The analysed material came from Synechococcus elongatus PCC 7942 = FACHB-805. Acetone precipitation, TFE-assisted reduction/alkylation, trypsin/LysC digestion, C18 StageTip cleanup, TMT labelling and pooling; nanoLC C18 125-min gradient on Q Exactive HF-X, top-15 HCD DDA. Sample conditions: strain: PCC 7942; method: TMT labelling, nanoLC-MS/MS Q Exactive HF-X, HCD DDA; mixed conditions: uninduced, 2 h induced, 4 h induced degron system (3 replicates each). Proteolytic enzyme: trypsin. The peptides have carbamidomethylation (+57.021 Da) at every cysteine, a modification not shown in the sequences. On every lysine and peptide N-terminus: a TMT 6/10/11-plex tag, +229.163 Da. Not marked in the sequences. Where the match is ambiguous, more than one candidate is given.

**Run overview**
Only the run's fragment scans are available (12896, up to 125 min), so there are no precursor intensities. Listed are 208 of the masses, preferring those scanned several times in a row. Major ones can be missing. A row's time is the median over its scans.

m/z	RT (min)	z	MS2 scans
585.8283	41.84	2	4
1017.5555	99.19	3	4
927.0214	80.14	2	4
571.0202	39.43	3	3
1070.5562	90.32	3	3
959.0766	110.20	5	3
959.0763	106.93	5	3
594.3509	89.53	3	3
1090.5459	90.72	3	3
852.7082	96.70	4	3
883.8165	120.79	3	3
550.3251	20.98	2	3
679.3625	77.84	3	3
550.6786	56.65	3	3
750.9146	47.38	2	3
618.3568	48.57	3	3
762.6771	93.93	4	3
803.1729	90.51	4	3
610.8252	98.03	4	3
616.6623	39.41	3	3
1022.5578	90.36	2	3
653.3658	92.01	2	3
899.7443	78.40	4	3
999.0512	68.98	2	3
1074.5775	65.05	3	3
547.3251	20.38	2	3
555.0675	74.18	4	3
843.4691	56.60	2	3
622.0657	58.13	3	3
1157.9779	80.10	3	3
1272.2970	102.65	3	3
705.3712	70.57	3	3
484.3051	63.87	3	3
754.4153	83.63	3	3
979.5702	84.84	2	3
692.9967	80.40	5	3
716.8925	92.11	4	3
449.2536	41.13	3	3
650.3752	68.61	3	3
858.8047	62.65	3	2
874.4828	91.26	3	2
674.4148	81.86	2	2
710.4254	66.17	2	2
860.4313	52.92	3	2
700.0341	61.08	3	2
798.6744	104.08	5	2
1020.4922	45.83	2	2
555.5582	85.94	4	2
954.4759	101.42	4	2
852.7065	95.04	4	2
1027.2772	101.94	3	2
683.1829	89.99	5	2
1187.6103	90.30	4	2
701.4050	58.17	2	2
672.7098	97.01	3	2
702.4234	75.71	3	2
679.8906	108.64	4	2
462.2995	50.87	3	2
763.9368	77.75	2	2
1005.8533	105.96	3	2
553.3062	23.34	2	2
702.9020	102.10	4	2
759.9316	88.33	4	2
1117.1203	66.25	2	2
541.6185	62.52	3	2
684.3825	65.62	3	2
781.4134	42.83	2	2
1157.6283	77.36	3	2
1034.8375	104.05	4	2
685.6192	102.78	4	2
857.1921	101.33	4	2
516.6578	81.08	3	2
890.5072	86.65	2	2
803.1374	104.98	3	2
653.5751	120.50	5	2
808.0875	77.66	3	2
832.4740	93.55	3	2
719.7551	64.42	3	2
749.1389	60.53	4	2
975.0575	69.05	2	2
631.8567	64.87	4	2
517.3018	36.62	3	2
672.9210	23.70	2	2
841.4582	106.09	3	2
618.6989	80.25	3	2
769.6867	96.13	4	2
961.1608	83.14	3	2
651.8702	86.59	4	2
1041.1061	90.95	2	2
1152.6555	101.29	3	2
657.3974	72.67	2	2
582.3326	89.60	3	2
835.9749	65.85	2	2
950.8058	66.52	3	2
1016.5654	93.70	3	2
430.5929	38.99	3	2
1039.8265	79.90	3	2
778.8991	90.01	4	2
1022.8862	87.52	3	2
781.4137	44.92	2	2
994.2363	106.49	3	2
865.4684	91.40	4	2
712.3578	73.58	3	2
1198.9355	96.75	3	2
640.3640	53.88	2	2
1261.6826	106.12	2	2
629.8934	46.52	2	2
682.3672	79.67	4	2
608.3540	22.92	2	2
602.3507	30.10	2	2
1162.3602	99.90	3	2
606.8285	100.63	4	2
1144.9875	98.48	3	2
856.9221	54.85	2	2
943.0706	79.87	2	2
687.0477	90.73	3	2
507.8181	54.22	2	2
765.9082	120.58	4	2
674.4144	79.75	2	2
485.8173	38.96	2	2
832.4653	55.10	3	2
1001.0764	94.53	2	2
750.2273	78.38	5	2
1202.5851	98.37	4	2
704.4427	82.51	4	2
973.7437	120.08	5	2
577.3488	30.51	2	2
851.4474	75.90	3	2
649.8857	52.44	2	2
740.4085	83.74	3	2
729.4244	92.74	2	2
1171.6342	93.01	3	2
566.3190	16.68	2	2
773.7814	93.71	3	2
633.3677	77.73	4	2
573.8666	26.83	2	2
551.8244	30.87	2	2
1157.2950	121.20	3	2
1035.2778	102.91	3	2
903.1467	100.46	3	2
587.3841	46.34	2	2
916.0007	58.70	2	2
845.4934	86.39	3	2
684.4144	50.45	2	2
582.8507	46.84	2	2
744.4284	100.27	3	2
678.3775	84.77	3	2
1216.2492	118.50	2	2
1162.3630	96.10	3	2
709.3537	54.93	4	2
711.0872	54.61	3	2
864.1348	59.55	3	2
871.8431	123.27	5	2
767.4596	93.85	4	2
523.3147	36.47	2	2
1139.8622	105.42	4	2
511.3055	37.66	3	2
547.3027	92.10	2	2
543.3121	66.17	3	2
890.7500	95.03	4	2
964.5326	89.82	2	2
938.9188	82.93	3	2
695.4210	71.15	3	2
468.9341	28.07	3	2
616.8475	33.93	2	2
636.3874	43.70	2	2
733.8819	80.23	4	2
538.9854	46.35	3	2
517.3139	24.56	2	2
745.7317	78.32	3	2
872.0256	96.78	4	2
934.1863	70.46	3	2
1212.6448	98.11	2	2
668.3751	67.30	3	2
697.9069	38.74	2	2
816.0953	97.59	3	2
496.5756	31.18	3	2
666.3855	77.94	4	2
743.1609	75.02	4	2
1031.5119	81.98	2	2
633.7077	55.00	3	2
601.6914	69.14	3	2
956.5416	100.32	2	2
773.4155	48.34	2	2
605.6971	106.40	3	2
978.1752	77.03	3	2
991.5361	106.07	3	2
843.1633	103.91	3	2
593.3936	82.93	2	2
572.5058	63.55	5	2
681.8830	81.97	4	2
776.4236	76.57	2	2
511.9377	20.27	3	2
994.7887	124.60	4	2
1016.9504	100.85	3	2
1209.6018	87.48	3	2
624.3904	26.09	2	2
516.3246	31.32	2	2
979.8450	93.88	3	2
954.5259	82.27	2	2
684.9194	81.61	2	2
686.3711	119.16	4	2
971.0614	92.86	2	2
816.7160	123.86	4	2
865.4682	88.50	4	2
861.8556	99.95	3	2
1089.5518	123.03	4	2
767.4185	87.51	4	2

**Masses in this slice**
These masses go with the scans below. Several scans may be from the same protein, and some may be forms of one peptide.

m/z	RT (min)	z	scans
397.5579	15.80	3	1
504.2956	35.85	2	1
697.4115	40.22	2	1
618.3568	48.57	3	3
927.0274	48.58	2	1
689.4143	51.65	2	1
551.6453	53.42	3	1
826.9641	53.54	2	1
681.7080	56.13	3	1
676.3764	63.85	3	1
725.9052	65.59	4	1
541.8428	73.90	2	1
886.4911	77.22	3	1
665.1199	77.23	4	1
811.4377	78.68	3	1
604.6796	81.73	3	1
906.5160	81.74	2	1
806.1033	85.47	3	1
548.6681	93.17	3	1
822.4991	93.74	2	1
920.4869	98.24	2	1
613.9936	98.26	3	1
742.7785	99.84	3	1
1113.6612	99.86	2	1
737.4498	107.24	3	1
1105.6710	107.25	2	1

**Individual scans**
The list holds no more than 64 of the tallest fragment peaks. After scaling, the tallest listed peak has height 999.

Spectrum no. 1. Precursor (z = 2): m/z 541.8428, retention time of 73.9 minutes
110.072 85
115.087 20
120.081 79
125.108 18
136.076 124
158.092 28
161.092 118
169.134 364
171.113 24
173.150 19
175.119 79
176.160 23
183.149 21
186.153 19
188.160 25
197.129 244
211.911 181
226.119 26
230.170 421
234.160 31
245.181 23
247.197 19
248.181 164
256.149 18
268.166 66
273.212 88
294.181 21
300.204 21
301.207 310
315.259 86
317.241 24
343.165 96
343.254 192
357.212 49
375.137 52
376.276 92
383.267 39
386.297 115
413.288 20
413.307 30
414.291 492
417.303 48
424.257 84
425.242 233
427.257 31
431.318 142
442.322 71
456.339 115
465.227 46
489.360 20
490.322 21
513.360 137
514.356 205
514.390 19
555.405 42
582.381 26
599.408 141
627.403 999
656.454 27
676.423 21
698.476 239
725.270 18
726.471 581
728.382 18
Explained peaks: 161.09 y2 | 357.21 y4 | 343.25 b1 | 456.34 b2 | 513.36 b3 | 627.40 b4 | 726.47 b5 | 315.26 a1 | 599.41 a4 | 698.48 a5 | 268.17 internal-PVA | 230.17 cleaved tag
First choice: LIGNVPVAA
Probability: 99%
From: Twitching motility protein (Synpcc7942_2070, Q31LG9)

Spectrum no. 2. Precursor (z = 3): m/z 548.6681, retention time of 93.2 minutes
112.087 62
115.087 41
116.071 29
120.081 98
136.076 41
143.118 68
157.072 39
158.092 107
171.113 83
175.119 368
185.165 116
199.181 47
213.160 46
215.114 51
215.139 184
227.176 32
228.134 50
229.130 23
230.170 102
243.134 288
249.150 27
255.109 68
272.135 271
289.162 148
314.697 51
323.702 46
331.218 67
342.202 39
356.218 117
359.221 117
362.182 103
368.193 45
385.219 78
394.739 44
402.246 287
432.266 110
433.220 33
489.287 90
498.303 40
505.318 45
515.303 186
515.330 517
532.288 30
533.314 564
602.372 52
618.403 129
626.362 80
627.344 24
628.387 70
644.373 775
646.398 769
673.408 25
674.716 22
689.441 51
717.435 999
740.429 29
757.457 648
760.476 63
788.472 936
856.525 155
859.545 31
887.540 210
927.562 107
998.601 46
Explained peaks: 175.12 y1 | 289.16 y2 | 402.25 y3 | 515.33 y4 | 644.37 y5 | 757.46 y6 | 856.53 y7 | 927.56 y8 | 998.60 y9 | 331.22 b1 | 432.27 b2 | 533.31 b3 | 646.40 b4 | 717.44 b5 | 788.47 b6 | 887.54 b7 | 158.09 y1-NH3 | 272.14 y2-NH3 | 385.22 y3-NH3 | 498.30 y4-NH3 | 626.36 y5-H2O | 627.34 y5-NH3 | 740.43 y6-NH3 | 515.30 b3-H2O | 628.39 b4-H2O | 505.32 a3 | 618.40 a4 | 689.44 a5 | 760.48 a6 | 859.55 a7 | 143.12 internal-AV-CO | 171.11 internal-AV | 185.17 internal-VI-CO | 199.18 internal-LI-CO | 213.16 internal-VI | 215.14 internal-TL | 227.18 internal-LI | 228.13 internal-IN | 243.13 internal-IE | 342.20 internal-VIE | 356.22 internal-IEL | 112.09 imm(R-NH3) | 230.17 cleaved tag
First choice: TTTLAAVIELINR
Probability: 99%
From: Twitching motility protein (Synpcc7942_2070, Q31LG9)

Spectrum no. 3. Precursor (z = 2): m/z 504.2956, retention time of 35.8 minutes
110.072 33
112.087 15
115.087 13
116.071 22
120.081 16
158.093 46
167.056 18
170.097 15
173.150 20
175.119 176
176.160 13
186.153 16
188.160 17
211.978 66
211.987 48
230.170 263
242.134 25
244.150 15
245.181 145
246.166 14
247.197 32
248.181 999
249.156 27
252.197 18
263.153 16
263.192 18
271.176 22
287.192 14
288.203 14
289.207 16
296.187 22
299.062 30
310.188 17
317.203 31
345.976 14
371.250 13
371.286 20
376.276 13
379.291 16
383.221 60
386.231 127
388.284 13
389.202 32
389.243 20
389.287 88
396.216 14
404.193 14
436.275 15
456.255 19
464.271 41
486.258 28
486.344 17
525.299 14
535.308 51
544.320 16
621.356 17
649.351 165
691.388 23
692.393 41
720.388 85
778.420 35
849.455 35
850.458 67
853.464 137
Explained peaks: 175.12 y1 | 288.20 y2 | 544.32 y5 | 691.39 y6 | 317.20 b1 | 464.27 b2 | 535.31 b3 | 649.35 b4 | 720.39 b5 | 158.09 y1-NH3 | 271.18 y2-NH3 | 456.26 y4-NH3 | 289.21 a1 | 436.28 a2 | 621.36 a4 | 692.39 a5 | 404.19 internal-FANA | 112.09 imm(R-NH3) | 120.08 imm(F) | 230.17 cleaved tag
First choice: SFANALR
Probability: 99%
From: Twitching motility protein (Synpcc7942_2070, Q31LG9)

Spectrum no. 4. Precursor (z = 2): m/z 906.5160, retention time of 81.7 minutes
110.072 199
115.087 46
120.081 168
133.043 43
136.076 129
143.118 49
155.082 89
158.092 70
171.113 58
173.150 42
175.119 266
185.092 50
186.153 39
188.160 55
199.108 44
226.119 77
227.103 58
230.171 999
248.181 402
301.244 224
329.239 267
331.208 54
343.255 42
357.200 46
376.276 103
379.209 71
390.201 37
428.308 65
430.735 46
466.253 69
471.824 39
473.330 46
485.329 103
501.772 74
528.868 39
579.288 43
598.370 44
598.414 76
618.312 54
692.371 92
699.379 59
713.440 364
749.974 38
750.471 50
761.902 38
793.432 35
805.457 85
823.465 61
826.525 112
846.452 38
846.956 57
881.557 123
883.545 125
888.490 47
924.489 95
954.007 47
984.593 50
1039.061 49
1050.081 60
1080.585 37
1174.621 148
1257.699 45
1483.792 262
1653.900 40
Explained peaks: 175.12 y1 | 598.37 y5 | 881.56 y8 | 1257.70 y11 | 1483.79 y13 | 329.24 b1 | 158.09 y1-NH3 | 301.24 a1 | 120.08 imm(F) | 230.17 cleaved tag
First choice: VPEFNDLGLPQVVR
Probability: 90%
From: Twitching motility protein (Synpcc7942_2070, Q31LG9)
Another precursor seems to contribute: VVGIDLGTTNSCVAVMEGGKPTVIANAEGFR (4+), giving 379.21 y3 | 428.31 b2 | 485.33 b3 | 579.29 y5 | 598.41 b4 | 713.44 b5 | 826.53 b6 | 883.55 b7 | 984.59 b8 | 1174.62 y11

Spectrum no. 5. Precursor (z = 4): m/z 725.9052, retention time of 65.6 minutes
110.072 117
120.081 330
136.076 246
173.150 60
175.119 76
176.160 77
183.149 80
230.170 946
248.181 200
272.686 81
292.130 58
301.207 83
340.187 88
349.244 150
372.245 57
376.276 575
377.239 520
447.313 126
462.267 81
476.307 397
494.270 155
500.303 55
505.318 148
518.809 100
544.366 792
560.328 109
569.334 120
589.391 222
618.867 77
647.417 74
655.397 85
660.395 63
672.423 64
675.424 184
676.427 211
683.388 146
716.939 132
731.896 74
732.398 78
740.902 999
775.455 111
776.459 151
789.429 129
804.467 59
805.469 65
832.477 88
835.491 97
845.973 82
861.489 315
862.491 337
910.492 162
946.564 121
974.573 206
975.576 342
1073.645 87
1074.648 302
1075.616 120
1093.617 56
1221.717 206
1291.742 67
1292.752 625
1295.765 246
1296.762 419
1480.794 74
Explained peaks: 376.28 y1 | 447.31 y2 | 544.37 y3 | 272.69 y3++ | 672.42 y4 | 835.49 y5 | 462.27 b6++ | 518.81 b7++ | 569.33 b8++ | 618.87 b9++ | 683.39 b10++ | 1480.79 b11 | 740.90 b11++ | 494.27 b11+++ | 789.43 b12++ | 845.97 b13++ | 910.49 b14++ | 655.40 y4-NH3 | 560.33 b8-H2O++ | 731.90 b11-H2O++ | 340.19 internal-PIE | 110.07 imm(H) | 120.08 imm(F) | 136.08 imm(Y) | 230.17 cleaved tag | 732.40 b11-H2O++ isotope
First choice: SRAEHIITVEDPIEFVYQPAK
Probability: 99%
From: Twitching motility protein (Synpcc7942_2070, Q31LG9)
Another precursor seems to contribute: FVLGEGIEK (2+), giving 476.31 b2 | 505.32 y2 | 589.39 b3 | 675.42 y4 | 775.46 b5 | 804.47 y5 | 832.48 b6 | 861.49 y6 | 974.57 y7 | 1073.65 y8

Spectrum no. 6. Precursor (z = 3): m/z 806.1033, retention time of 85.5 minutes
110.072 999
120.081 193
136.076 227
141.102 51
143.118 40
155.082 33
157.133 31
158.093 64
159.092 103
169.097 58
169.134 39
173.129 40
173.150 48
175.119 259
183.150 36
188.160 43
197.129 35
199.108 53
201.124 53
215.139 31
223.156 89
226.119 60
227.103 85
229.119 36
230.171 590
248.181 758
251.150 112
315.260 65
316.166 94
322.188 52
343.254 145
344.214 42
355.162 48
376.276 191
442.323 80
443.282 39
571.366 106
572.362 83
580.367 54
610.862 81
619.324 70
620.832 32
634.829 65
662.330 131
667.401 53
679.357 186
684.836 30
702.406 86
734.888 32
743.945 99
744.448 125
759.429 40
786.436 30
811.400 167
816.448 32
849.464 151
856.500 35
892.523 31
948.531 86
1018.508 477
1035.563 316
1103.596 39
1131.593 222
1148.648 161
Explained peaks: 175.12 y1 | 322.19 y2 | 679.36 y5 | 849.46 y7 | 948.53 y8 | 1035.56 y9 | 1148.65 y10 | 343.25 b1 | 442.32 b2 | 571.37 b3 | 702.41 b4 | 759.43 b5 | 816.45 b6 | 1018.51 b8 | 1131.59 b9 | 634.83 b10++ | 734.89 b12++ | 158.09 y1-NH3 | 662.33 y5-NH3 | 315.26 a1 | 1103.60 a9 | 173.13 internal-LS-CO | 201.12 internal-LS | 223.16 internal-LH-CO | 229.12 internal-VE | 251.15 internal-LH | 110.07 imm(H) | 120.08 imm(F) | 136.08 imm(Y) | 230.17 cleaved tag
First choice: LVEMGGSDLHLSVGLPPYFR
Probability: 99%
From: Twitching motility protein (Synpcc7942_2070, Q31LG9)

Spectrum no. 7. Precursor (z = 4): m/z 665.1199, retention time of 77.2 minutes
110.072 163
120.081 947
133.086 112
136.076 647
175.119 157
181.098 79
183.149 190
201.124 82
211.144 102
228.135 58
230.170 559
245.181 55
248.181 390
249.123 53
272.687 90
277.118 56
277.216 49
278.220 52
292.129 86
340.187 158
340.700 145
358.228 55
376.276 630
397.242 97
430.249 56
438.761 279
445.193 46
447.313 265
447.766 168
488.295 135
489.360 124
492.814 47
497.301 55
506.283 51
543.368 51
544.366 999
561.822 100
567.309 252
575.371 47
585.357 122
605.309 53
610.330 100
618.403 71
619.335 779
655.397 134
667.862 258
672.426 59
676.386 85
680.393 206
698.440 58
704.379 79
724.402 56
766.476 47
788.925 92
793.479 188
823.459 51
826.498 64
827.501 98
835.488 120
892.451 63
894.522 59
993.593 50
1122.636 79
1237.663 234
Against scan 5, the neutral mass is about 243.14 Da lighter. The peaks in common include scan 5's y1, y2, y3, y3++, y4 and y5. Shifted by that mass, divided by the ion's charge: scan 5's b6++ to 340.70 (b4++ here), b7++ to 397.24 (b5++ here), b8++ to 447.77 (b6++ here), b9++ to 497.30 (b7++ here), b10++ to 561.82 (b8++ here).
Explained peaks: 376.28 y1 | 447.31 y2 | 544.37 y3 | 272.69 y3++ | 672.43 y4 | 835.49 y5 | 430.25 b2 | 567.31 b3 | 680.39 b4 | 340.70 b4++ | 793.48 b5 | 397.24 b5++ | 894.52 b6 | 447.77 b6++ | 993.59 b7 | 497.30 b7++ | 1122.64 b8 | 561.82 b8++ | 1237.66 b9 | 619.34 b9++ | 667.86 b10++ | 724.40 b11++ | 788.93 b12++ | 655.40 y4-NH3 | 438.76 b6-H2O++ | 488.30 b7-H2O++ | 610.33 b9-H2O++ | 183.15 internal-PI-CO | 201.12 internal-TV | 211.14 internal-PI | 249.12 internal-EF-CO | 277.12 internal-EF | 292.13 internal-YQ | 340.19 internal-PIE | 445.19 internal-TVED | 110.07 imm(H) | 120.08 imm(F) | 136.08 imm(Y) | 230.17 cleaved tag
First choice: AEHIITVEDPIEFVYQPAK
Probability: 99%
From: Twitching motility protein (Synpcc7942_2070, Q31LG9)

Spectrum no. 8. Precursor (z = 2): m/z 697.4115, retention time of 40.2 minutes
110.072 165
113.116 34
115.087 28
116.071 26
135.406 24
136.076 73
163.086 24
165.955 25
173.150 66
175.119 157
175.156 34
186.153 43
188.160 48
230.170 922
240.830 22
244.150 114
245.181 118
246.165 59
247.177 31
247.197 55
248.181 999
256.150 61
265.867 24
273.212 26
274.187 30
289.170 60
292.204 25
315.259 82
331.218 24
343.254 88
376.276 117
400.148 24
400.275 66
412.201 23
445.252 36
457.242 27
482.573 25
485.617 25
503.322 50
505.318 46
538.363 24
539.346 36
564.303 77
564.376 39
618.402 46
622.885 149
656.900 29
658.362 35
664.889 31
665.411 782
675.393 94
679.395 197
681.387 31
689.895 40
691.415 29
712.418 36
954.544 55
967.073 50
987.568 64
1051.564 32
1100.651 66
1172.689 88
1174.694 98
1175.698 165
Explained peaks: 376.28 y1 | 505.32 y2 | 618.40 y3 | 1051.56 y7 | 343.25 b1 | 400.28 b2 | 987.57 y7-CH4SO | 712.42 b5-CH4SO | 954.54 b7-CH4SO | 315.26 a1 | 665.41 precursor-CH4SO++ | 230.17 cleaved tag
First choice: LGM[Oxidation]QTLEK
Probability: 90%
From: Twitching motility protein (Synpcc7942_2070, Q31LG9)

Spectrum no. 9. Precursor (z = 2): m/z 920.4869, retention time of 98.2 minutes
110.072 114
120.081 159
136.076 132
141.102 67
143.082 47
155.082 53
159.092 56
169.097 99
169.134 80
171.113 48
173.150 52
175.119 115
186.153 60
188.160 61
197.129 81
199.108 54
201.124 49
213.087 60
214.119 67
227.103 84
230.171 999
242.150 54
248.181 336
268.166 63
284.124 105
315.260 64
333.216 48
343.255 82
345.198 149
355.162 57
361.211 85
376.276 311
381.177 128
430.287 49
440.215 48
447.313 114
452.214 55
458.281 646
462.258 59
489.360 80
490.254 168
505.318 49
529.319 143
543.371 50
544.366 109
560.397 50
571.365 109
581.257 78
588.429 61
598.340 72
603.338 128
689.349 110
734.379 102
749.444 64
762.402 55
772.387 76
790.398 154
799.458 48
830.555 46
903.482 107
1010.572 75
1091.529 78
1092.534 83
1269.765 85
Explained peaks: 376.28 y1 | 505.32 y2 | 749.44 y4 | 361.21 b1 | 490.25 b2 | 603.34 b3 | 734.38 b4 | 1091.53 b7 | 333.22 a1 | 462.26 a2 | 230.17 cleaved tag | 1092.53 b7 isotope
First choice: MELMIEDLMEK
Probability: 99%
From: Twitching motility protein (Synpcc7942_2070, Q31LG9)
Another precursor seems to contribute: LDLPAGVDIEVKL (2+), giving 458.28 b2 | 489.36 y2 | 571.37 b3 | 588.43 y3 | 830.56 y5 | 1010.57 b8 | 1269.77 y10

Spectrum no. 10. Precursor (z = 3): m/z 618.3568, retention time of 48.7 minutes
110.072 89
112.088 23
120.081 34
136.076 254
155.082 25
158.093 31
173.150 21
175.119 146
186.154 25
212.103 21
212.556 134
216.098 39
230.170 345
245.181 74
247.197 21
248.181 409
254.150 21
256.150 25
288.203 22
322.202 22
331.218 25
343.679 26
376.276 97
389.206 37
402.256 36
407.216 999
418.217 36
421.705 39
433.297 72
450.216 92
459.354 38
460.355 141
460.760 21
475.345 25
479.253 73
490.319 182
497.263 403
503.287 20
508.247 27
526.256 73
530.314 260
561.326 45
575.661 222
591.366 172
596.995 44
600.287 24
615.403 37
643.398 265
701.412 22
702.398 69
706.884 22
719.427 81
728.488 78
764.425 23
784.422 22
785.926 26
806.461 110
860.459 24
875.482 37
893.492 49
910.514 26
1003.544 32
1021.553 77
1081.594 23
Explained peaks: 376.28 y1 | 433.30 y2 | 490.32 y3 | 591.37 y4 | 719.43 y5 | 331.22 b1 | 402.26 b2 | 530.31 b3 | 643.40 b4 | 806.46 b5 | 893.49 b6 | 1021.55 b7 | 701.41 y5-H2O | 702.40 y5-NH3 | 875.48 b6-H2O | 1003.54 b7-H2O | 615.40 a4 | 216.10 internal-TGG | 136.08 imm(Y) | 230.17 cleaved tag
First choice: TAQIYSQIQTGGK
Probability: 99%
From: Twitching motility protein (Synpcc7942_2070, Q31LG9)

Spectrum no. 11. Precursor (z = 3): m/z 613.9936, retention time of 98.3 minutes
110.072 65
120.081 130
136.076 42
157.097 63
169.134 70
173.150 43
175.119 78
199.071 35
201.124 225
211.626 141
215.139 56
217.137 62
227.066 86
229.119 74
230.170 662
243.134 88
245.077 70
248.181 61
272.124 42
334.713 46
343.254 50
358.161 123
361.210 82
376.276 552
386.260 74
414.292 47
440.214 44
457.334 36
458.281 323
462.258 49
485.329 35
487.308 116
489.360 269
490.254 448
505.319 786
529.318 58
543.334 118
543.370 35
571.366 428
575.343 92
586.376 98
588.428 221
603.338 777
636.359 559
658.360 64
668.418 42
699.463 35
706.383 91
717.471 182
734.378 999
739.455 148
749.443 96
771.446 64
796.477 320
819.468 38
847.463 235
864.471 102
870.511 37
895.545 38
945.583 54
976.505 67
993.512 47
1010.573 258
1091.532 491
Same neutral mass as scan 9, in a different charge state and at about the same time. Shared peaks include scan 9's b1, b2, b3, b4, b7, y1, y2 and y4.
Explained peaks: 376.28 y1 | 505.32 y2 | 636.36 y3 | 749.44 y4 | 864.47 y5 | 993.51 y6 | 361.21 b1 | 490.25 b2 | 603.34 b3 | 734.38 b4 | 847.46 b5 | 976.51 b6 | 1091.53 b7 | 487.31 y2-H2O | 462.26 a2 | 575.34 a3 | 706.38 a4 | 819.47 a5 | 201.12 internal-DL-CO | 215.14 internal-EL-CO | 227.07 internal-ED-H2O | 229.12 internal-DL | 243.13 internal-EL | 245.08 internal-ED | 358.16 internal-IED | 230.17 cleaved tag
First choice: MELMIEDLMEK
Probability: 99%
From: Twitching motility protein (Synpcc7942_2070, Q31LG9)
Another precursor seems to contribute: LDLPAGVDIEVKL (3+), giving 458.28 b2 | 489.36 y2 | 571.37 b3 | 588.43 y3 | 668.42 b4 | 717.47 y4 | 739.46 b5 | 796.48 b6 | 895.55 b7 | 945.58 y6 | 1010.57 b8

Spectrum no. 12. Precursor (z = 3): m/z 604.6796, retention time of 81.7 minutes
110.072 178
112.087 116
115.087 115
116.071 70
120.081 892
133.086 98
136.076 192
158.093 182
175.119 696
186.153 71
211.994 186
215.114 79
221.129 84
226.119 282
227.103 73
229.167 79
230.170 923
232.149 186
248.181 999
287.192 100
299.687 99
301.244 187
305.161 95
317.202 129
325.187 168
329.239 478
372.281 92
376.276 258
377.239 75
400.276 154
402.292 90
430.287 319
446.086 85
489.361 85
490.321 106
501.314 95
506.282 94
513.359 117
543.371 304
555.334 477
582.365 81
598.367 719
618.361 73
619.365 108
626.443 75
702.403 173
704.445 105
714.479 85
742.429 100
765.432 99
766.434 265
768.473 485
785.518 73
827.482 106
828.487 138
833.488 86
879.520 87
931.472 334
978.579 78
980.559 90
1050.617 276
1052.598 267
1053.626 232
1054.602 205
The same neutral mass as scan 4, at another charge and at about the same time. Recurring here: scan 4's b1, y1 and y5.
Explained peaks: 175.12 y1 | 501.31 y4 | 598.37 y5 | 299.69 y5++ | 768.47 y7 | 329.24 b1 | 555.33 b3 | 702.40 b4 | 931.47 b6 | 158.09 y1-NH3 | 978.58 y9-H2O | 301.24 a1 | 325.19 internal-PQV | 112.09 imm(R-NH3) | 120.08 imm(F) | 230.17 cleaved tag
First choice: VPEFNDLGLPQVVR
Probability: 99%
From: Twitching motility protein (Synpcc7942_2070, Q31LG9)
Another precursor seems to contribute: FELFIVGR (2+), giving 506.28 b2 | 619.37 b3 | 704.45 y6 | 766.43 b4 | 833.49 y7 | 879.52 b5

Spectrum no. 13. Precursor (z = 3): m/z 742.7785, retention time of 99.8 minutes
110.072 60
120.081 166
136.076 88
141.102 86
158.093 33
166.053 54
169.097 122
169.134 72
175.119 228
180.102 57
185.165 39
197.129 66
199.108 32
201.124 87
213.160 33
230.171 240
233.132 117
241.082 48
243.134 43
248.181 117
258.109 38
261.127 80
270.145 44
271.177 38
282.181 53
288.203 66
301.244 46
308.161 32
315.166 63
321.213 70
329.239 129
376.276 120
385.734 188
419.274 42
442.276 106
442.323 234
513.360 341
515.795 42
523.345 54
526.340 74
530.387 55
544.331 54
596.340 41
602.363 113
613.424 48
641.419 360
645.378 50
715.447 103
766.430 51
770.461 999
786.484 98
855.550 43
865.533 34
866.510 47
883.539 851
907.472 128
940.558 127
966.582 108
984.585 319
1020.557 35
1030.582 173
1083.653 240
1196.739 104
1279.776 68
Explained peaks: 175.12 y1 | 288.20 y2 | 602.36 y5 | 715.45 y6 | 786.48 y7 | 442.28 y8++ | 984.59 y9 | 1083.65 y10 | 1196.74 y11 | 329.24 b1 | 442.32 b2 | 513.36 b3 | 641.42 b4 | 770.46 b5 | 883.54 b6 | 1030.58 b7 | 158.09 y1-NH3 | 271.18 y2-NH3 | 966.58 y9-H2O | 1279.78 y12-CH4SO | 865.53 b6-H2O | 301.24 a1 | 613.42 a4 | 855.55 a6 | 141.10 internal-PA-CO | 169.10 internal-PA | 185.17 internal-IV-CO | 199.11 internal-TP | 201.12 internal-VT | 213.16 internal-IV | 233.13 internal-IM[Oxidation]-CO | 243.13 internal-EI | 258.11 internal-QE | 261.13 internal-IM[Oxidation] | 270.15 internal-TPA | 282.18 internal-PAI | 315.17 internal-ISN | 596.34 internal-PAISNL | 230.17 cleaved tag
First choice: VLAQEIM[Oxidation]IVTPAISNLIR
Probability: 99%
From: Twitching motility protein (Synpcc7942_2070, Q31LG9)

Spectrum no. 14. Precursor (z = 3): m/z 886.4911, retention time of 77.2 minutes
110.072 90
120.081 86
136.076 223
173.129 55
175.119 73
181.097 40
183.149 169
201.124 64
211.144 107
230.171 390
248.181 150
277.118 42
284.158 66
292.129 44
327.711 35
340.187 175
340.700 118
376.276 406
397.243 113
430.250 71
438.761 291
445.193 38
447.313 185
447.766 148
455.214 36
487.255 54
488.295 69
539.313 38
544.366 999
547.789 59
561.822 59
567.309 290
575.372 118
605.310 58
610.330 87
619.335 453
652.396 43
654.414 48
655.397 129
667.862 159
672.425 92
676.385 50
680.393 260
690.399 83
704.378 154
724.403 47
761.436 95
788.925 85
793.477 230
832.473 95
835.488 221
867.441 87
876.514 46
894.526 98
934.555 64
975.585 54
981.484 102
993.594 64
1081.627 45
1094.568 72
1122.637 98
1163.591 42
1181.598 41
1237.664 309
The same neutral mass as scan 7, at another charge and at about the same time. Shared peaks include scan 7's b10++, b11++, b12++, y1, y2, y3, y4 and y5.
Explained peaks: 376.28 y1 | 447.31 y2 | 544.37 y3 | 672.43 y4 | 835.49 y5 | 934.56 y6 | 1081.63 y7 | 430.25 b2 | 567.31 b3 | 284.16 b3++ | 680.39 b4 | 340.70 b4++ | 793.48 b5 | 397.24 b5++ | 894.53 b6 | 447.77 b6++ | 993.59 b7 | 1122.64 b8 | 561.82 b8++ | 1237.66 b9 | 619.34 b9++ | 667.86 b10++ | 724.40 b11++ | 788.93 b12++ | 654.41 y4-H2O | 655.40 y4-NH3 | 876.51 b6-H2O | 438.76 b6-H2O++ | 975.59 b7-H2O | 488.30 b7-H2O++ | 610.33 b9-H2O++ | 539.31 a3 | 652.40 a4 | 173.13 internal-TV-CO | 183.15 internal-PI-CO | 201.12 internal-TV | 211.14 internal-PI | 277.12 internal-EF | 292.13 internal-YQ | 340.19 internal-PIE | 445.19 internal-TVED | 455.21 internal-EDPI | 487.26 internal-PIEF | 110.07 imm(H) | 120.08 imm(F) | 136.08 imm(Y) | 230.17 cleaved tag
First choice: AEHIITVEDPIEFVYQPAK
Probability: 99%
From: Twitching motility protein (Synpcc7942_2070, Q31LG9)

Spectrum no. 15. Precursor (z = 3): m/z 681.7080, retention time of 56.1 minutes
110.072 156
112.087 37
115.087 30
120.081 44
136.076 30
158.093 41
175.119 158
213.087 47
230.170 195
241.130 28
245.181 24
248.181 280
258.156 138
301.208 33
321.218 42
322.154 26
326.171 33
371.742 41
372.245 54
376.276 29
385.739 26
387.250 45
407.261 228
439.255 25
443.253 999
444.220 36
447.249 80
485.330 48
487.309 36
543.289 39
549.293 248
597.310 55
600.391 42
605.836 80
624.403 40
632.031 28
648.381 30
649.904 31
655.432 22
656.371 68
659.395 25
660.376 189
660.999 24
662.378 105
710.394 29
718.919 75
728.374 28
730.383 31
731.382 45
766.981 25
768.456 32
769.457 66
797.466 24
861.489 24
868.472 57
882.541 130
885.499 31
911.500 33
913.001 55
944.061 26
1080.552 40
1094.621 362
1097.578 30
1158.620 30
Explained peaks: 175.12 y1 | 322.15 y2 | 1158.62 y10 | 301.21 b1 | 372.25 b2 | 485.33 b3 | 321.22 b4++ | 385.74 b5++ | 885.50 b6 | 443.25 b6++ | 1097.58 b8 | 549.29 b8++ | 605.84 b9++ | 662.38 b10++ | 718.92 b11++ | 768.46 b12++ | 861.49 b14++ | 158.09 y1-NH3 | 258.16 y2-CH4SO | 444.22 y4-CH4SO | 543.29 y5-CH4SO | 656.37 y6-CH4SO | 769.46 y7-CH4SO | 882.54 y8-CH4SO | 1094.62 y10-CH4SO | 624.40 b4-NH3 | 868.47 b6-NH3 | 1080.55 b8-NH3 | 660.38 precursor-CH4SO+++ | 213.09 internal-DP | 326.17 internal-PDI | 439.26 internal-PDII | 112.09 imm(R-NH3) | 230.17 cleaved tag
First choice: AALREDPDIILVGEM[Oxidation]R
Probability: 99%
From: Twitching motility protein (Synpcc7942_2070, Q31LG9)

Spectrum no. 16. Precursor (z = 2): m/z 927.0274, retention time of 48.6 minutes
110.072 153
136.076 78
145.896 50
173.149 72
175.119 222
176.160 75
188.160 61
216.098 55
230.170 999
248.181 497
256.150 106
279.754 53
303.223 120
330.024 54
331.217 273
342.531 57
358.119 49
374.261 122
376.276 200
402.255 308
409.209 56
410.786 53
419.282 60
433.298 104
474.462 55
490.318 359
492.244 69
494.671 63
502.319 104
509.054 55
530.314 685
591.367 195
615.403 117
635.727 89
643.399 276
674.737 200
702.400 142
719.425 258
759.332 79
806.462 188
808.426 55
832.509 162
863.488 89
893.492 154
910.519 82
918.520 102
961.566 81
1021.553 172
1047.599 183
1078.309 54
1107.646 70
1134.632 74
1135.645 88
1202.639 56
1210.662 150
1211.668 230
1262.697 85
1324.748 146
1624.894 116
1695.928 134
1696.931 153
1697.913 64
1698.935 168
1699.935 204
The same neutral mass as scan 10, in a different charge state and at about the same time. Shared peaks include scan 10's b5, b6, b7, y1, y2, y3, y4 and y5.
Explained peaks: 376.28 y1 | 433.30 y2 | 490.32 y3 | 591.37 y4 | 719.43 y5 | 832.51 y6 | 1047.60 y8 | 1210.66 y9 | 331.22 b1 | 402.26 b2 | 530.31 b3 | 643.40 b4 | 806.46 b5 | 893.49 b6 | 1021.55 b7 | 1134.63 b8 | 1262.70 b9 | 702.40 y5-NH3 | 303.22 a1 | 374.26 a2 | 502.32 a3 | 615.40 a4 | 918.52 precursor-NH3++ | 216.10 internal-SQ | 492.24 internal-QIYS | 136.08 imm(Y) | 230.17 cleaved tag
First choice: TAQIYSQIQTGGK
Probability: 99%
From: Twitching motility protein (Synpcc7942_2070, Q31LG9)

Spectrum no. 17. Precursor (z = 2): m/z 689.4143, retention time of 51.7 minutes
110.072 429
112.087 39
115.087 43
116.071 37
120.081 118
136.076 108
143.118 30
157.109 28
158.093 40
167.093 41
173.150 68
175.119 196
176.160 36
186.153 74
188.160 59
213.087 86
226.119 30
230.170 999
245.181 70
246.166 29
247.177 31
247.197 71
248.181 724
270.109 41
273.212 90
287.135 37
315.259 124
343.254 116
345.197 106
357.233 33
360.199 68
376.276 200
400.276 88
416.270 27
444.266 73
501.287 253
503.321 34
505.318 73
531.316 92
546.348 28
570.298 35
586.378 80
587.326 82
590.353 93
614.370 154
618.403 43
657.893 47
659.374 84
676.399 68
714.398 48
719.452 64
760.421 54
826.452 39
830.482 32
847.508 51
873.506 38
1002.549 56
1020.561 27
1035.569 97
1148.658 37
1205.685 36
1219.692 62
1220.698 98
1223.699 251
Relative to scan 8, the neutral mass is about 15.99 Da lighter. Recurring here: scan 8's b1, b2, y1, y2 and y3. Shifted by that mass: that scan's y7 to 1035.57.
Explained peaks: 376.28 y1 | 505.32 y2 | 618.40 y3 | 719.45 y4 | 847.51 y5 | 1035.57 y7 | 343.25 b1 | 400.28 b2 | 531.32 b3 | 659.37 b4 | 760.42 b5 | 873.51 b6 | 1002.55 b7 | 830.48 y5-NH3 | 315.26 a1 | 503.32 a3 | 230.17 cleaved tag
First choice: LGMQTLEK
Probability: 99%
From: Twitching motility protein (Synpcc7942_2070, Q31LG9)

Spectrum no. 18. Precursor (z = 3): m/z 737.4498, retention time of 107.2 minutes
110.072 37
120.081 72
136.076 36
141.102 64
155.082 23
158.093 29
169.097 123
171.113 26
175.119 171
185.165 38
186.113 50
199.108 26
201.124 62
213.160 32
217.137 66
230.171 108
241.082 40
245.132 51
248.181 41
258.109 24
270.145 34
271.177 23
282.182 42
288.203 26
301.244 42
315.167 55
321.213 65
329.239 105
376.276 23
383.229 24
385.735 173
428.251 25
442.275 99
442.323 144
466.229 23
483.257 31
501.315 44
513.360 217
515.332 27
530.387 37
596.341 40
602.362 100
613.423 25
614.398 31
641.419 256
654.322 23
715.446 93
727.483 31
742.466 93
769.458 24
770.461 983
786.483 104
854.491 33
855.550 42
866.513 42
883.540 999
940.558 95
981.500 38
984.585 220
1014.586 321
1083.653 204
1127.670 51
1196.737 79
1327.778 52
Against scan 13, this peptide measures about 15.99 Da lighter. The peaks in common include that scan's y2, y5, y6, y7, y8++, y9, y10 and y11. Moved by the same mass: scan 13's b7 to 1014.59.
Explained peaks: 175.12 y1 | 288.20 y2 | 515.33 y4 | 602.36 y5 | 715.45 y6 | 786.48 y7 | 442.28 y8++ | 984.59 y9 | 1083.65 y10 | 1196.74 y11 | 329.24 b1 | 442.32 b2 | 513.36 b3 | 641.42 b4 | 770.46 b5 | 883.54 b6 | 1014.59 b7 | 1127.67 b8 | 1327.78 b10 | 158.09 y1-NH3 | 271.18 y2-NH3 | 769.46 y7-NH3 | 866.51 b6-NH3 | 301.24 a1 | 613.42 a4 | 742.47 a5 | 855.55 a6 | 141.10 internal-PA-CO | 169.10 internal-PA | 171.11 internal-TP-CO | 185.17 internal-IV-CO | 199.11 internal-TP | 201.12 internal-VT | 213.16 internal-IV | 217.14 internal-IM-CO | 245.13 internal-IM | 258.11 internal-QE | 270.15 internal-TPA | 282.18 internal-PAI | 315.17 internal-ISN | 383.23 internal-TPAI | 428.25 internal-ISNL | 483.26 internal-PAISN | 596.34 internal-PAISNL | 230.17 cleaved tag
First choice: VLAQEIMIVTPAISNLIR
Probability: 90%
From: Twitching motility protein (Synpcc7942_2070, Q31LG9)

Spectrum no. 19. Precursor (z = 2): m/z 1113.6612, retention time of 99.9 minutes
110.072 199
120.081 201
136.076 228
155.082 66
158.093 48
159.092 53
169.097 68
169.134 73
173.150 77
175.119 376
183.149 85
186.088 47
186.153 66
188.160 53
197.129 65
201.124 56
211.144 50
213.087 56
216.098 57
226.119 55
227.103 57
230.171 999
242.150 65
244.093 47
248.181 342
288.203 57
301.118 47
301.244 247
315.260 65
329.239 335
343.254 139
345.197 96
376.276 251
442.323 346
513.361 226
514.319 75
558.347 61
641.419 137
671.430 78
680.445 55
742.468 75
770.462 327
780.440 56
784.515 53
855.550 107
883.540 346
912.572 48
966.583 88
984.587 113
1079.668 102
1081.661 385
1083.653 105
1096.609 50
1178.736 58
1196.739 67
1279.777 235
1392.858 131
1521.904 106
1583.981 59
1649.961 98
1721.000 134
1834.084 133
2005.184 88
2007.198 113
The same neutral mass as scan 13, at another charge and at about the same time. Shared peaks include that scan's b4, b5, b6, y1, y2, y9, y10 and y11.
Explained peaks: 175.12 y1 | 288.20 y2 | 984.59 y9 | 1083.65 y10 | 1196.74 y11 | 329.24 b1 | 442.32 b2 | 513.36 b3 | 641.42 b4 | 770.46 b5 | 883.54 b6 | 158.09 y1-NH3 | 966.58 y9-H2O | 1178.74 y11-H2O | 1279.78 y12-CH4SO | 1392.86 y13-CH4SO | 1521.90 y14-CH4SO | 1649.96 y15-CH4SO | 1721.00 y16-CH4SO | 1834.08 y17-CH4SO | 1079.67 b8-CH4SO | 301.24 a1 | 742.47 a5 | 855.55 a6 | 1081.66 precursor-CH4SO++ | 230.17 cleaved tag
First choice: VLAQEIM[Oxidation]IVTPAISNLIR
Probability: 99%
From: Twitching motility protein (Synpcc7942_2070, Q31LG9)

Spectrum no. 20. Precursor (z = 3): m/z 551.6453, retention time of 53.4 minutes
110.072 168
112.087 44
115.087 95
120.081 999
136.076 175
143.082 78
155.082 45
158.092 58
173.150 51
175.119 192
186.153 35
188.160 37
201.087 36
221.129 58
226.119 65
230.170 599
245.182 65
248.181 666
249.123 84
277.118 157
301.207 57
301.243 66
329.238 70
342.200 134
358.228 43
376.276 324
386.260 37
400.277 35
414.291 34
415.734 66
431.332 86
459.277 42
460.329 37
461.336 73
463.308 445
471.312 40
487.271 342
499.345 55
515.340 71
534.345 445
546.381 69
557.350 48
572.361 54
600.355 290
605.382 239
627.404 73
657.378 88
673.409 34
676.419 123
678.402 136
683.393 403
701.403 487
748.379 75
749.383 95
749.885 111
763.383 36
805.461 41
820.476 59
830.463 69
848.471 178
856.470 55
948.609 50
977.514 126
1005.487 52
Explained peaks: 376.28 y1 | 463.31 y2 | 534.35 y3 | 605.38 y4 | 676.42 y5 | 805.46 y6 | 301.21 b1 | 358.23 b2 | 487.27 b3 | 600.36 b4 | 701.40 b5 | 848.47 b6 | 977.51 b7 | 683.39 b5-H2O | 830.46 b6-H2O | 459.28 a3 | 572.36 a4 | 673.41 a5 | 820.48 a6 | 115.09 internal-AA-CO | 143.08 internal-AA | 201.09 internal-EA | 221.13 internal-TF-CO | 249.12 internal-TF | 277.12 internal-FE | 120.08 imm(F) | 230.17 cleaved tag
First choice: AGEITFEAAASK
Probability: 99%
From: Twitching motility protein (Synpcc7942_2070, Q31LG9)

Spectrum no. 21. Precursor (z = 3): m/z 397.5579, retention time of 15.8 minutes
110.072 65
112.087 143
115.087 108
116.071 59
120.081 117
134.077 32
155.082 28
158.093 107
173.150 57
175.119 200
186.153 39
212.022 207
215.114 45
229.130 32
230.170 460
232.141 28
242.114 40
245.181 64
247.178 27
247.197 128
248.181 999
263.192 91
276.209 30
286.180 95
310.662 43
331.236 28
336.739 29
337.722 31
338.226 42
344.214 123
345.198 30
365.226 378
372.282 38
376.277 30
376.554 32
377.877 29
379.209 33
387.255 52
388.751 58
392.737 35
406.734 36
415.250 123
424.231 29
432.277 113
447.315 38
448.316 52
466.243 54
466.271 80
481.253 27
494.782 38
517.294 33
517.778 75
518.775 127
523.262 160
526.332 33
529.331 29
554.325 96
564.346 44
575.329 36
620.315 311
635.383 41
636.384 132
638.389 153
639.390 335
Explained peaks: 175.12 y1 | 232.14 y2 | 379.21 y3 | 466.24 y4 | 523.26 y5 | 620.32 y6 | 310.66 y6++ | 424.23 y8++ | 344.21 b1 | 415.25 b2 | 286.18 b3++ | 406.73 b6++ | 158.09 y1-NH3 | 215.11 y2-NH3 | 554.33 b3-NH3 | 387.26 a2 | 242.11 internal-PGS | 112.09 imm(R-NH3) | 120.08 imm(F) | 230.17 cleaved tag
First choice: NARPGSFGR
Probability: 99%
From: Twitching motility protein (Synpcc7942_2070, Q31LG9)

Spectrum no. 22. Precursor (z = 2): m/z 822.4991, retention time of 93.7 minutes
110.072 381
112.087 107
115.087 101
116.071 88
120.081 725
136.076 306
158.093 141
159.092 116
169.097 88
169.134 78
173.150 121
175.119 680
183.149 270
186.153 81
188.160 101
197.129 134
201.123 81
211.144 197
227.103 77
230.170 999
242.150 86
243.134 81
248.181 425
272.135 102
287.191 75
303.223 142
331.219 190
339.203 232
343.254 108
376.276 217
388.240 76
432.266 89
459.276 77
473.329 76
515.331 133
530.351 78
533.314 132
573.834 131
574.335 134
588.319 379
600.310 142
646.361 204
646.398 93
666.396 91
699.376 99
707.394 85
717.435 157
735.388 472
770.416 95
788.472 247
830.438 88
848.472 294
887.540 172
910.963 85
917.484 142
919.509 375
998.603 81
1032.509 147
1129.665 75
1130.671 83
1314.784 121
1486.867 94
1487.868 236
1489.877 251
Same neutral mass as scan 2, at another charge. Shared peaks include that scan's b3, b4, b5, b6, b7, y1, y4 and y9.
Explained peaks: 175.12 y1 | 515.33 y4 | 998.60 y9 | 331.22 b1 | 432.27 b2 | 533.31 b3 | 646.40 b4 | 717.44 b5 | 788.47 b6 | 887.54 b7 | 1129.67 b9 | 158.09 y1-NH3 | 272.14 y2-NH3 | 303.22 a1 | 242.15 internal-AAV | 112.09 imm(R-NH3) | 230.17 cleaved tag | 1130.67 b9 isotope
First choice: TTTLAAVIELINR
Probability: 99%
From: Twitching motility protein (Synpcc7942_2070, Q31LG9)

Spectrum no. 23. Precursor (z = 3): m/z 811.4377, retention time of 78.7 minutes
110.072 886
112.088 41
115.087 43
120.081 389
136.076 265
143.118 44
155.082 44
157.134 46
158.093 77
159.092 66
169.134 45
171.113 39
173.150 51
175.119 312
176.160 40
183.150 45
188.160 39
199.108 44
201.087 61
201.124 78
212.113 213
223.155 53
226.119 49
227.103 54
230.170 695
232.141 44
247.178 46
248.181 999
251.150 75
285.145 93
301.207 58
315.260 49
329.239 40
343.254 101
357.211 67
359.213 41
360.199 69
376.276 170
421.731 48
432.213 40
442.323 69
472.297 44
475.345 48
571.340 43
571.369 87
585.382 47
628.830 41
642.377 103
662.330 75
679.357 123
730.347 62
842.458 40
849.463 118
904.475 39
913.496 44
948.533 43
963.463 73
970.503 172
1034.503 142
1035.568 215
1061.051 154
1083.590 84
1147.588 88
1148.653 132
Relative to scan 6, the neutral mass is about 16.00 Da heavier. The peaks in common include scan 6's b2, b3, y1, y5, y7, y8, y9 and y10. Moved by the same mass: scan 6's b8 to 1034.50, b9 to 1147.59.
Explained peaks: 175.12 y1 | 679.36 y5 | 849.46 y7 | 948.53 y8 | 1035.57 y9 | 1148.65 y10 | 343.25 b1 | 442.32 b2 | 571.37 b3 | 1034.50 b8 | 1147.59 b9 | 158.09 y1-NH3 | 662.33 y5-NH3 | 970.50 b8-CH4SO | 1083.59 b9-CH4SO | 315.26 a1 | 143.12 internal-GL-CO | 171.11 internal-GL | 201.12 internal-LS | 223.16 internal-LH-CO | 251.15 internal-LH | 357.21 internal-LSVG | 110.07 imm(H) | 112.09 imm(R-NH3) | 120.08 imm(F) | 136.08 imm(Y) | 230.17 cleaved tag
First choice: LVEM[Oxidation]GGSDLHLSVGLPPYFR
Probability: 99%
From: Twitching motility protein (Synpcc7942_2070, Q31LG9)

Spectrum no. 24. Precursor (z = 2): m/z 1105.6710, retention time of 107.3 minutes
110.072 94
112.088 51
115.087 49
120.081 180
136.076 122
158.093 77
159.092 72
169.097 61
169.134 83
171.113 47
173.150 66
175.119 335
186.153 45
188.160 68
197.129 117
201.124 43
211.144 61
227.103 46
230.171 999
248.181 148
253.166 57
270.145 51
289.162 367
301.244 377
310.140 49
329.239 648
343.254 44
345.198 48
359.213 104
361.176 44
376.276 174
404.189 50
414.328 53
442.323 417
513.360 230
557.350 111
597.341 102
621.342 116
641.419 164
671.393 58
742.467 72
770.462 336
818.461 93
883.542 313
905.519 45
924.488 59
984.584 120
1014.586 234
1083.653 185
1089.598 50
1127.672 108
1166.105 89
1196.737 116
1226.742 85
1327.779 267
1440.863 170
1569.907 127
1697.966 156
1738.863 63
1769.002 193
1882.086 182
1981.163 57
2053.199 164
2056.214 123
Same neutral mass as scan 18, at another charge and at about the same time. The peaks in common include that scan's b6, b7, b8, b10, y1, y9, y10 and y11.
Explained peaks: 175.12 y1 | 984.58 y9 | 1083.65 y10 | 1196.74 y11 | 1440.86 y13 | 1569.91 y14 | 1697.97 y15 | 1769.00 y16 | 1882.09 y17 | 329.24 b1 | 442.32 b2 | 513.36 b3 | 641.42 b4 | 770.46 b5 | 883.54 b6 | 1014.59 b7 | 1127.67 b8 | 1226.74 b9 | 1327.78 b10 | 158.09 y1-NH3 | 301.24 a1 | 414.33 a2 | 742.47 a5 | 169.10 internal-PA | 201.12 internal-VT | 270.15 internal-TPA | 112.09 imm(R-NH3) | 230.17 cleaved tag
First choice: VLAQEIMIVTPAISNLIR
Probability: 90%
From: Twitching motility protein (Synpcc7942_2070, Q31LG9)

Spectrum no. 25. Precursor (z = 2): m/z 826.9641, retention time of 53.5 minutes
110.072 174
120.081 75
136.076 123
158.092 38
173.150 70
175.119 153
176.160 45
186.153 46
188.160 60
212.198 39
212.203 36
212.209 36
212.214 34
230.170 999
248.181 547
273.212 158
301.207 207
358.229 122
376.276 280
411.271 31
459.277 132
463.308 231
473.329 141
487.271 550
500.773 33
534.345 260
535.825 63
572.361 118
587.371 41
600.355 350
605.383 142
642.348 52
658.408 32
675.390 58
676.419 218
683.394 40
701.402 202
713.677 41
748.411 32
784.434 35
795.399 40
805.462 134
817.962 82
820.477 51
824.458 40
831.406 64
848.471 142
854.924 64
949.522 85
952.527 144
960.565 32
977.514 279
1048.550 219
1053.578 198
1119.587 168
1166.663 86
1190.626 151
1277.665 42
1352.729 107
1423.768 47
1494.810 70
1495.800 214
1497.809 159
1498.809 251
The same neutral mass as scan 20, at another charge and at about the same time. The peaks in common include scan 20's b6, b7, y1, y2, y3, y4, y5 and y6.
Explained peaks: 376.28 y1 | 463.31 y2 | 534.35 y3 | 605.38 y4 | 676.42 y5 | 805.46 y6 | 952.53 y7 | 1053.58 y8 | 1166.66 y9 | 1352.73 y11 | 301.21 b1 | 358.23 b2 | 487.27 b3 | 600.36 b4 | 701.40 b5 | 848.47 b6 | 977.51 b7 | 1048.55 b8 | 1119.59 b9 | 1190.63 b10 | 1277.67 b11 | 587.37 y4-H2O | 658.41 y5-H2O | 683.39 b5-H2O | 273.21 a1 | 459.28 a3 | 572.36 a4 | 820.48 a6 | 949.52 a7 | 817.96 precursor-H2O++ | 120.08 imm(F) | 230.17 cleaved tag
First choice: AGEITFEAAASK
Probability: 99%
From: Twitching motility protein (Synpcc7942_2070, Q31LG9)

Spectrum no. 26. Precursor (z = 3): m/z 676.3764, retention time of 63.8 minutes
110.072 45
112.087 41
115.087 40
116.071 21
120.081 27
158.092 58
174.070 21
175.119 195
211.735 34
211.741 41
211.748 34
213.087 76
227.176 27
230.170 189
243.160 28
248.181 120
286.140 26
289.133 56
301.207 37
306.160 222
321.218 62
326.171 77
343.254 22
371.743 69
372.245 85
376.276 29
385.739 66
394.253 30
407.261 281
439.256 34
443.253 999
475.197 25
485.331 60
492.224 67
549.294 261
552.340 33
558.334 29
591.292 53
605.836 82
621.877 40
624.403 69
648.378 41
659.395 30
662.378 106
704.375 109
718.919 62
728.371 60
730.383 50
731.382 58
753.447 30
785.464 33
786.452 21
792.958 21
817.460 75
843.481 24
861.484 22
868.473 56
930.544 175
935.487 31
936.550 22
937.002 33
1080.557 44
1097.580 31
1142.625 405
Against scan 15, the neutral mass is about 15.99 Da lighter. The peaks in common include that scan's b6++, b8, b8++, b9++, b10++, b11++, b14++ and y1. Shifted by that mass: that scan's y2 to 306.16, y10 to 1142.63.
Explained peaks: 175.12 y1 | 306.16 y2 | 492.22 y4 | 591.29 y5 | 704.38 y6 | 817.46 y7 | 930.54 y8 | 1142.63 y10 | 301.21 b1 | 372.25 b2 | 485.33 b3 | 321.22 b4++ | 385.74 b5++ | 443.25 b6++ | 1097.58 b8 | 549.29 b8++ | 605.84 b9++ | 662.38 b10++ | 718.92 b11++ | 861.48 b14++ | 158.09 y1-NH3 | 289.13 y2-NH3 | 475.20 y4-NH3 | 624.40 b4-NH3 | 753.45 b5-NH3 | 868.47 b6-NH3 | 1080.56 b8-NH3 | 213.09 internal-DP | 227.18 internal-II | 286.14 internal-VGE | 326.17 internal-PDI | 439.26 internal-PDII | 552.34 internal-PDIIL | 112.09 imm(R-NH3) | 230.17 cleaved tag
First choice: AALREDPDIILVGEMR
Probability: 99%
From: Twitching motility protein (Synpcc7942_2070, Q31LG9)

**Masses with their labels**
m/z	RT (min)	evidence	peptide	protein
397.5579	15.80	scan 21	NARPGSFGR	Twitching motility protein (Q31LG9)
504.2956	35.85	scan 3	SFANALR	Twitching motility protein (Q31LG9)
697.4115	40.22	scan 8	LGM[Oxidation]QTLEK	Twitching motility protein (Q31LG9)
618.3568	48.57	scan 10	TAQIYSQIQTGGK	Twitching motility protein (Q31LG9)
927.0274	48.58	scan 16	TAQIYSQIQTGGK	Twitching motility protein (Q31LG9)
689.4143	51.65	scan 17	LGMQTLEK	Twitching motility protein (Q31LG9)
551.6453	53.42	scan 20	AGEITFEAAASK	Twitching motility protein (Q31LG9)
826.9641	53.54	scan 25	AGEITFEAAASK	Twitching motility protein (Q31LG9)
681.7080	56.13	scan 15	AALREDPDIILVGEM[Oxidation]R	Twitching motility protein (Q31LG9)
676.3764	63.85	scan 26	AALREDPDIILVGEMR	Twitching motility protein (Q31LG9)
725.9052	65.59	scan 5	SRAEHIITVEDPIEFVYQPAK	Twitching motility protein (Q31LG9)
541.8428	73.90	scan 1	LIGNVPVAA	Twitching motility protein (Q31LG9)
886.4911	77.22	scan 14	AEHIITVEDPIEFVYQPAK	Twitching motility protein (Q31LG9)
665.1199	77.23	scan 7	AEHIITVEDPIEFVYQPAK	Twitching motility protein (Q31LG9)
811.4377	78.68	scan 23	LVEM[Oxidation]GGSDLHLSVGLPPYFR	Twitching motility protein (Q31LG9)
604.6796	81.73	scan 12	VPEFNDLGLPQVVR	Twitching motility protein (Q31LG9)
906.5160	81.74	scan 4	VPEFNDLGLPQVVR	Twitching motility protein (Q31LG9)
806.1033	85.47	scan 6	LVEMGGSDLHLSVGLPPYFR	Twitching motility protein (Q31LG9)
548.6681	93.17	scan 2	TTTLAAVIELINR	Twitching motility protein (Q31LG9)
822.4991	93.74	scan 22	TTTLAAVIELINR	Twitching motility protein (Q31LG9)
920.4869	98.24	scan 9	MELMIEDLMEK	Twitching motility protein (Q31LG9)
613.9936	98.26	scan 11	MELMIEDLMEK	Twitching motility protein (Q31LG9)
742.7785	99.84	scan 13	VLAQEIM[Oxidation]IVTPAISNLIR	Twitching motility protein (Q31LG9)
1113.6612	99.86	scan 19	VLAQEIM[Oxidation]IVTPAISNLIR	Twitching motility protein (Q31LG9)
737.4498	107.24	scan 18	VLAQEIMIVTPAISNLIR	Twitching motility protein (Q31LG9)
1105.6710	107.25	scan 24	VLAQEIMIVTPAISNLIR	Twitching motility protein (Q31LG9)

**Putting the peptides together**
- Scans 1, 2, 3, 4, 5, 6, 7, 8, 9, 10, 11, 12, 13, 14, 15, 16, 17, 18, 19, 20, 21, 22, 23, 24, 25 and 26: 14 peptides of Twitching motility protein (Synpcc7942_2070, Q31LG9). These scans cover residues 1-31, 105-118, 139-172, 186-208, 275-301, 305-325, 333-344 and 354-362 of its 362 residues.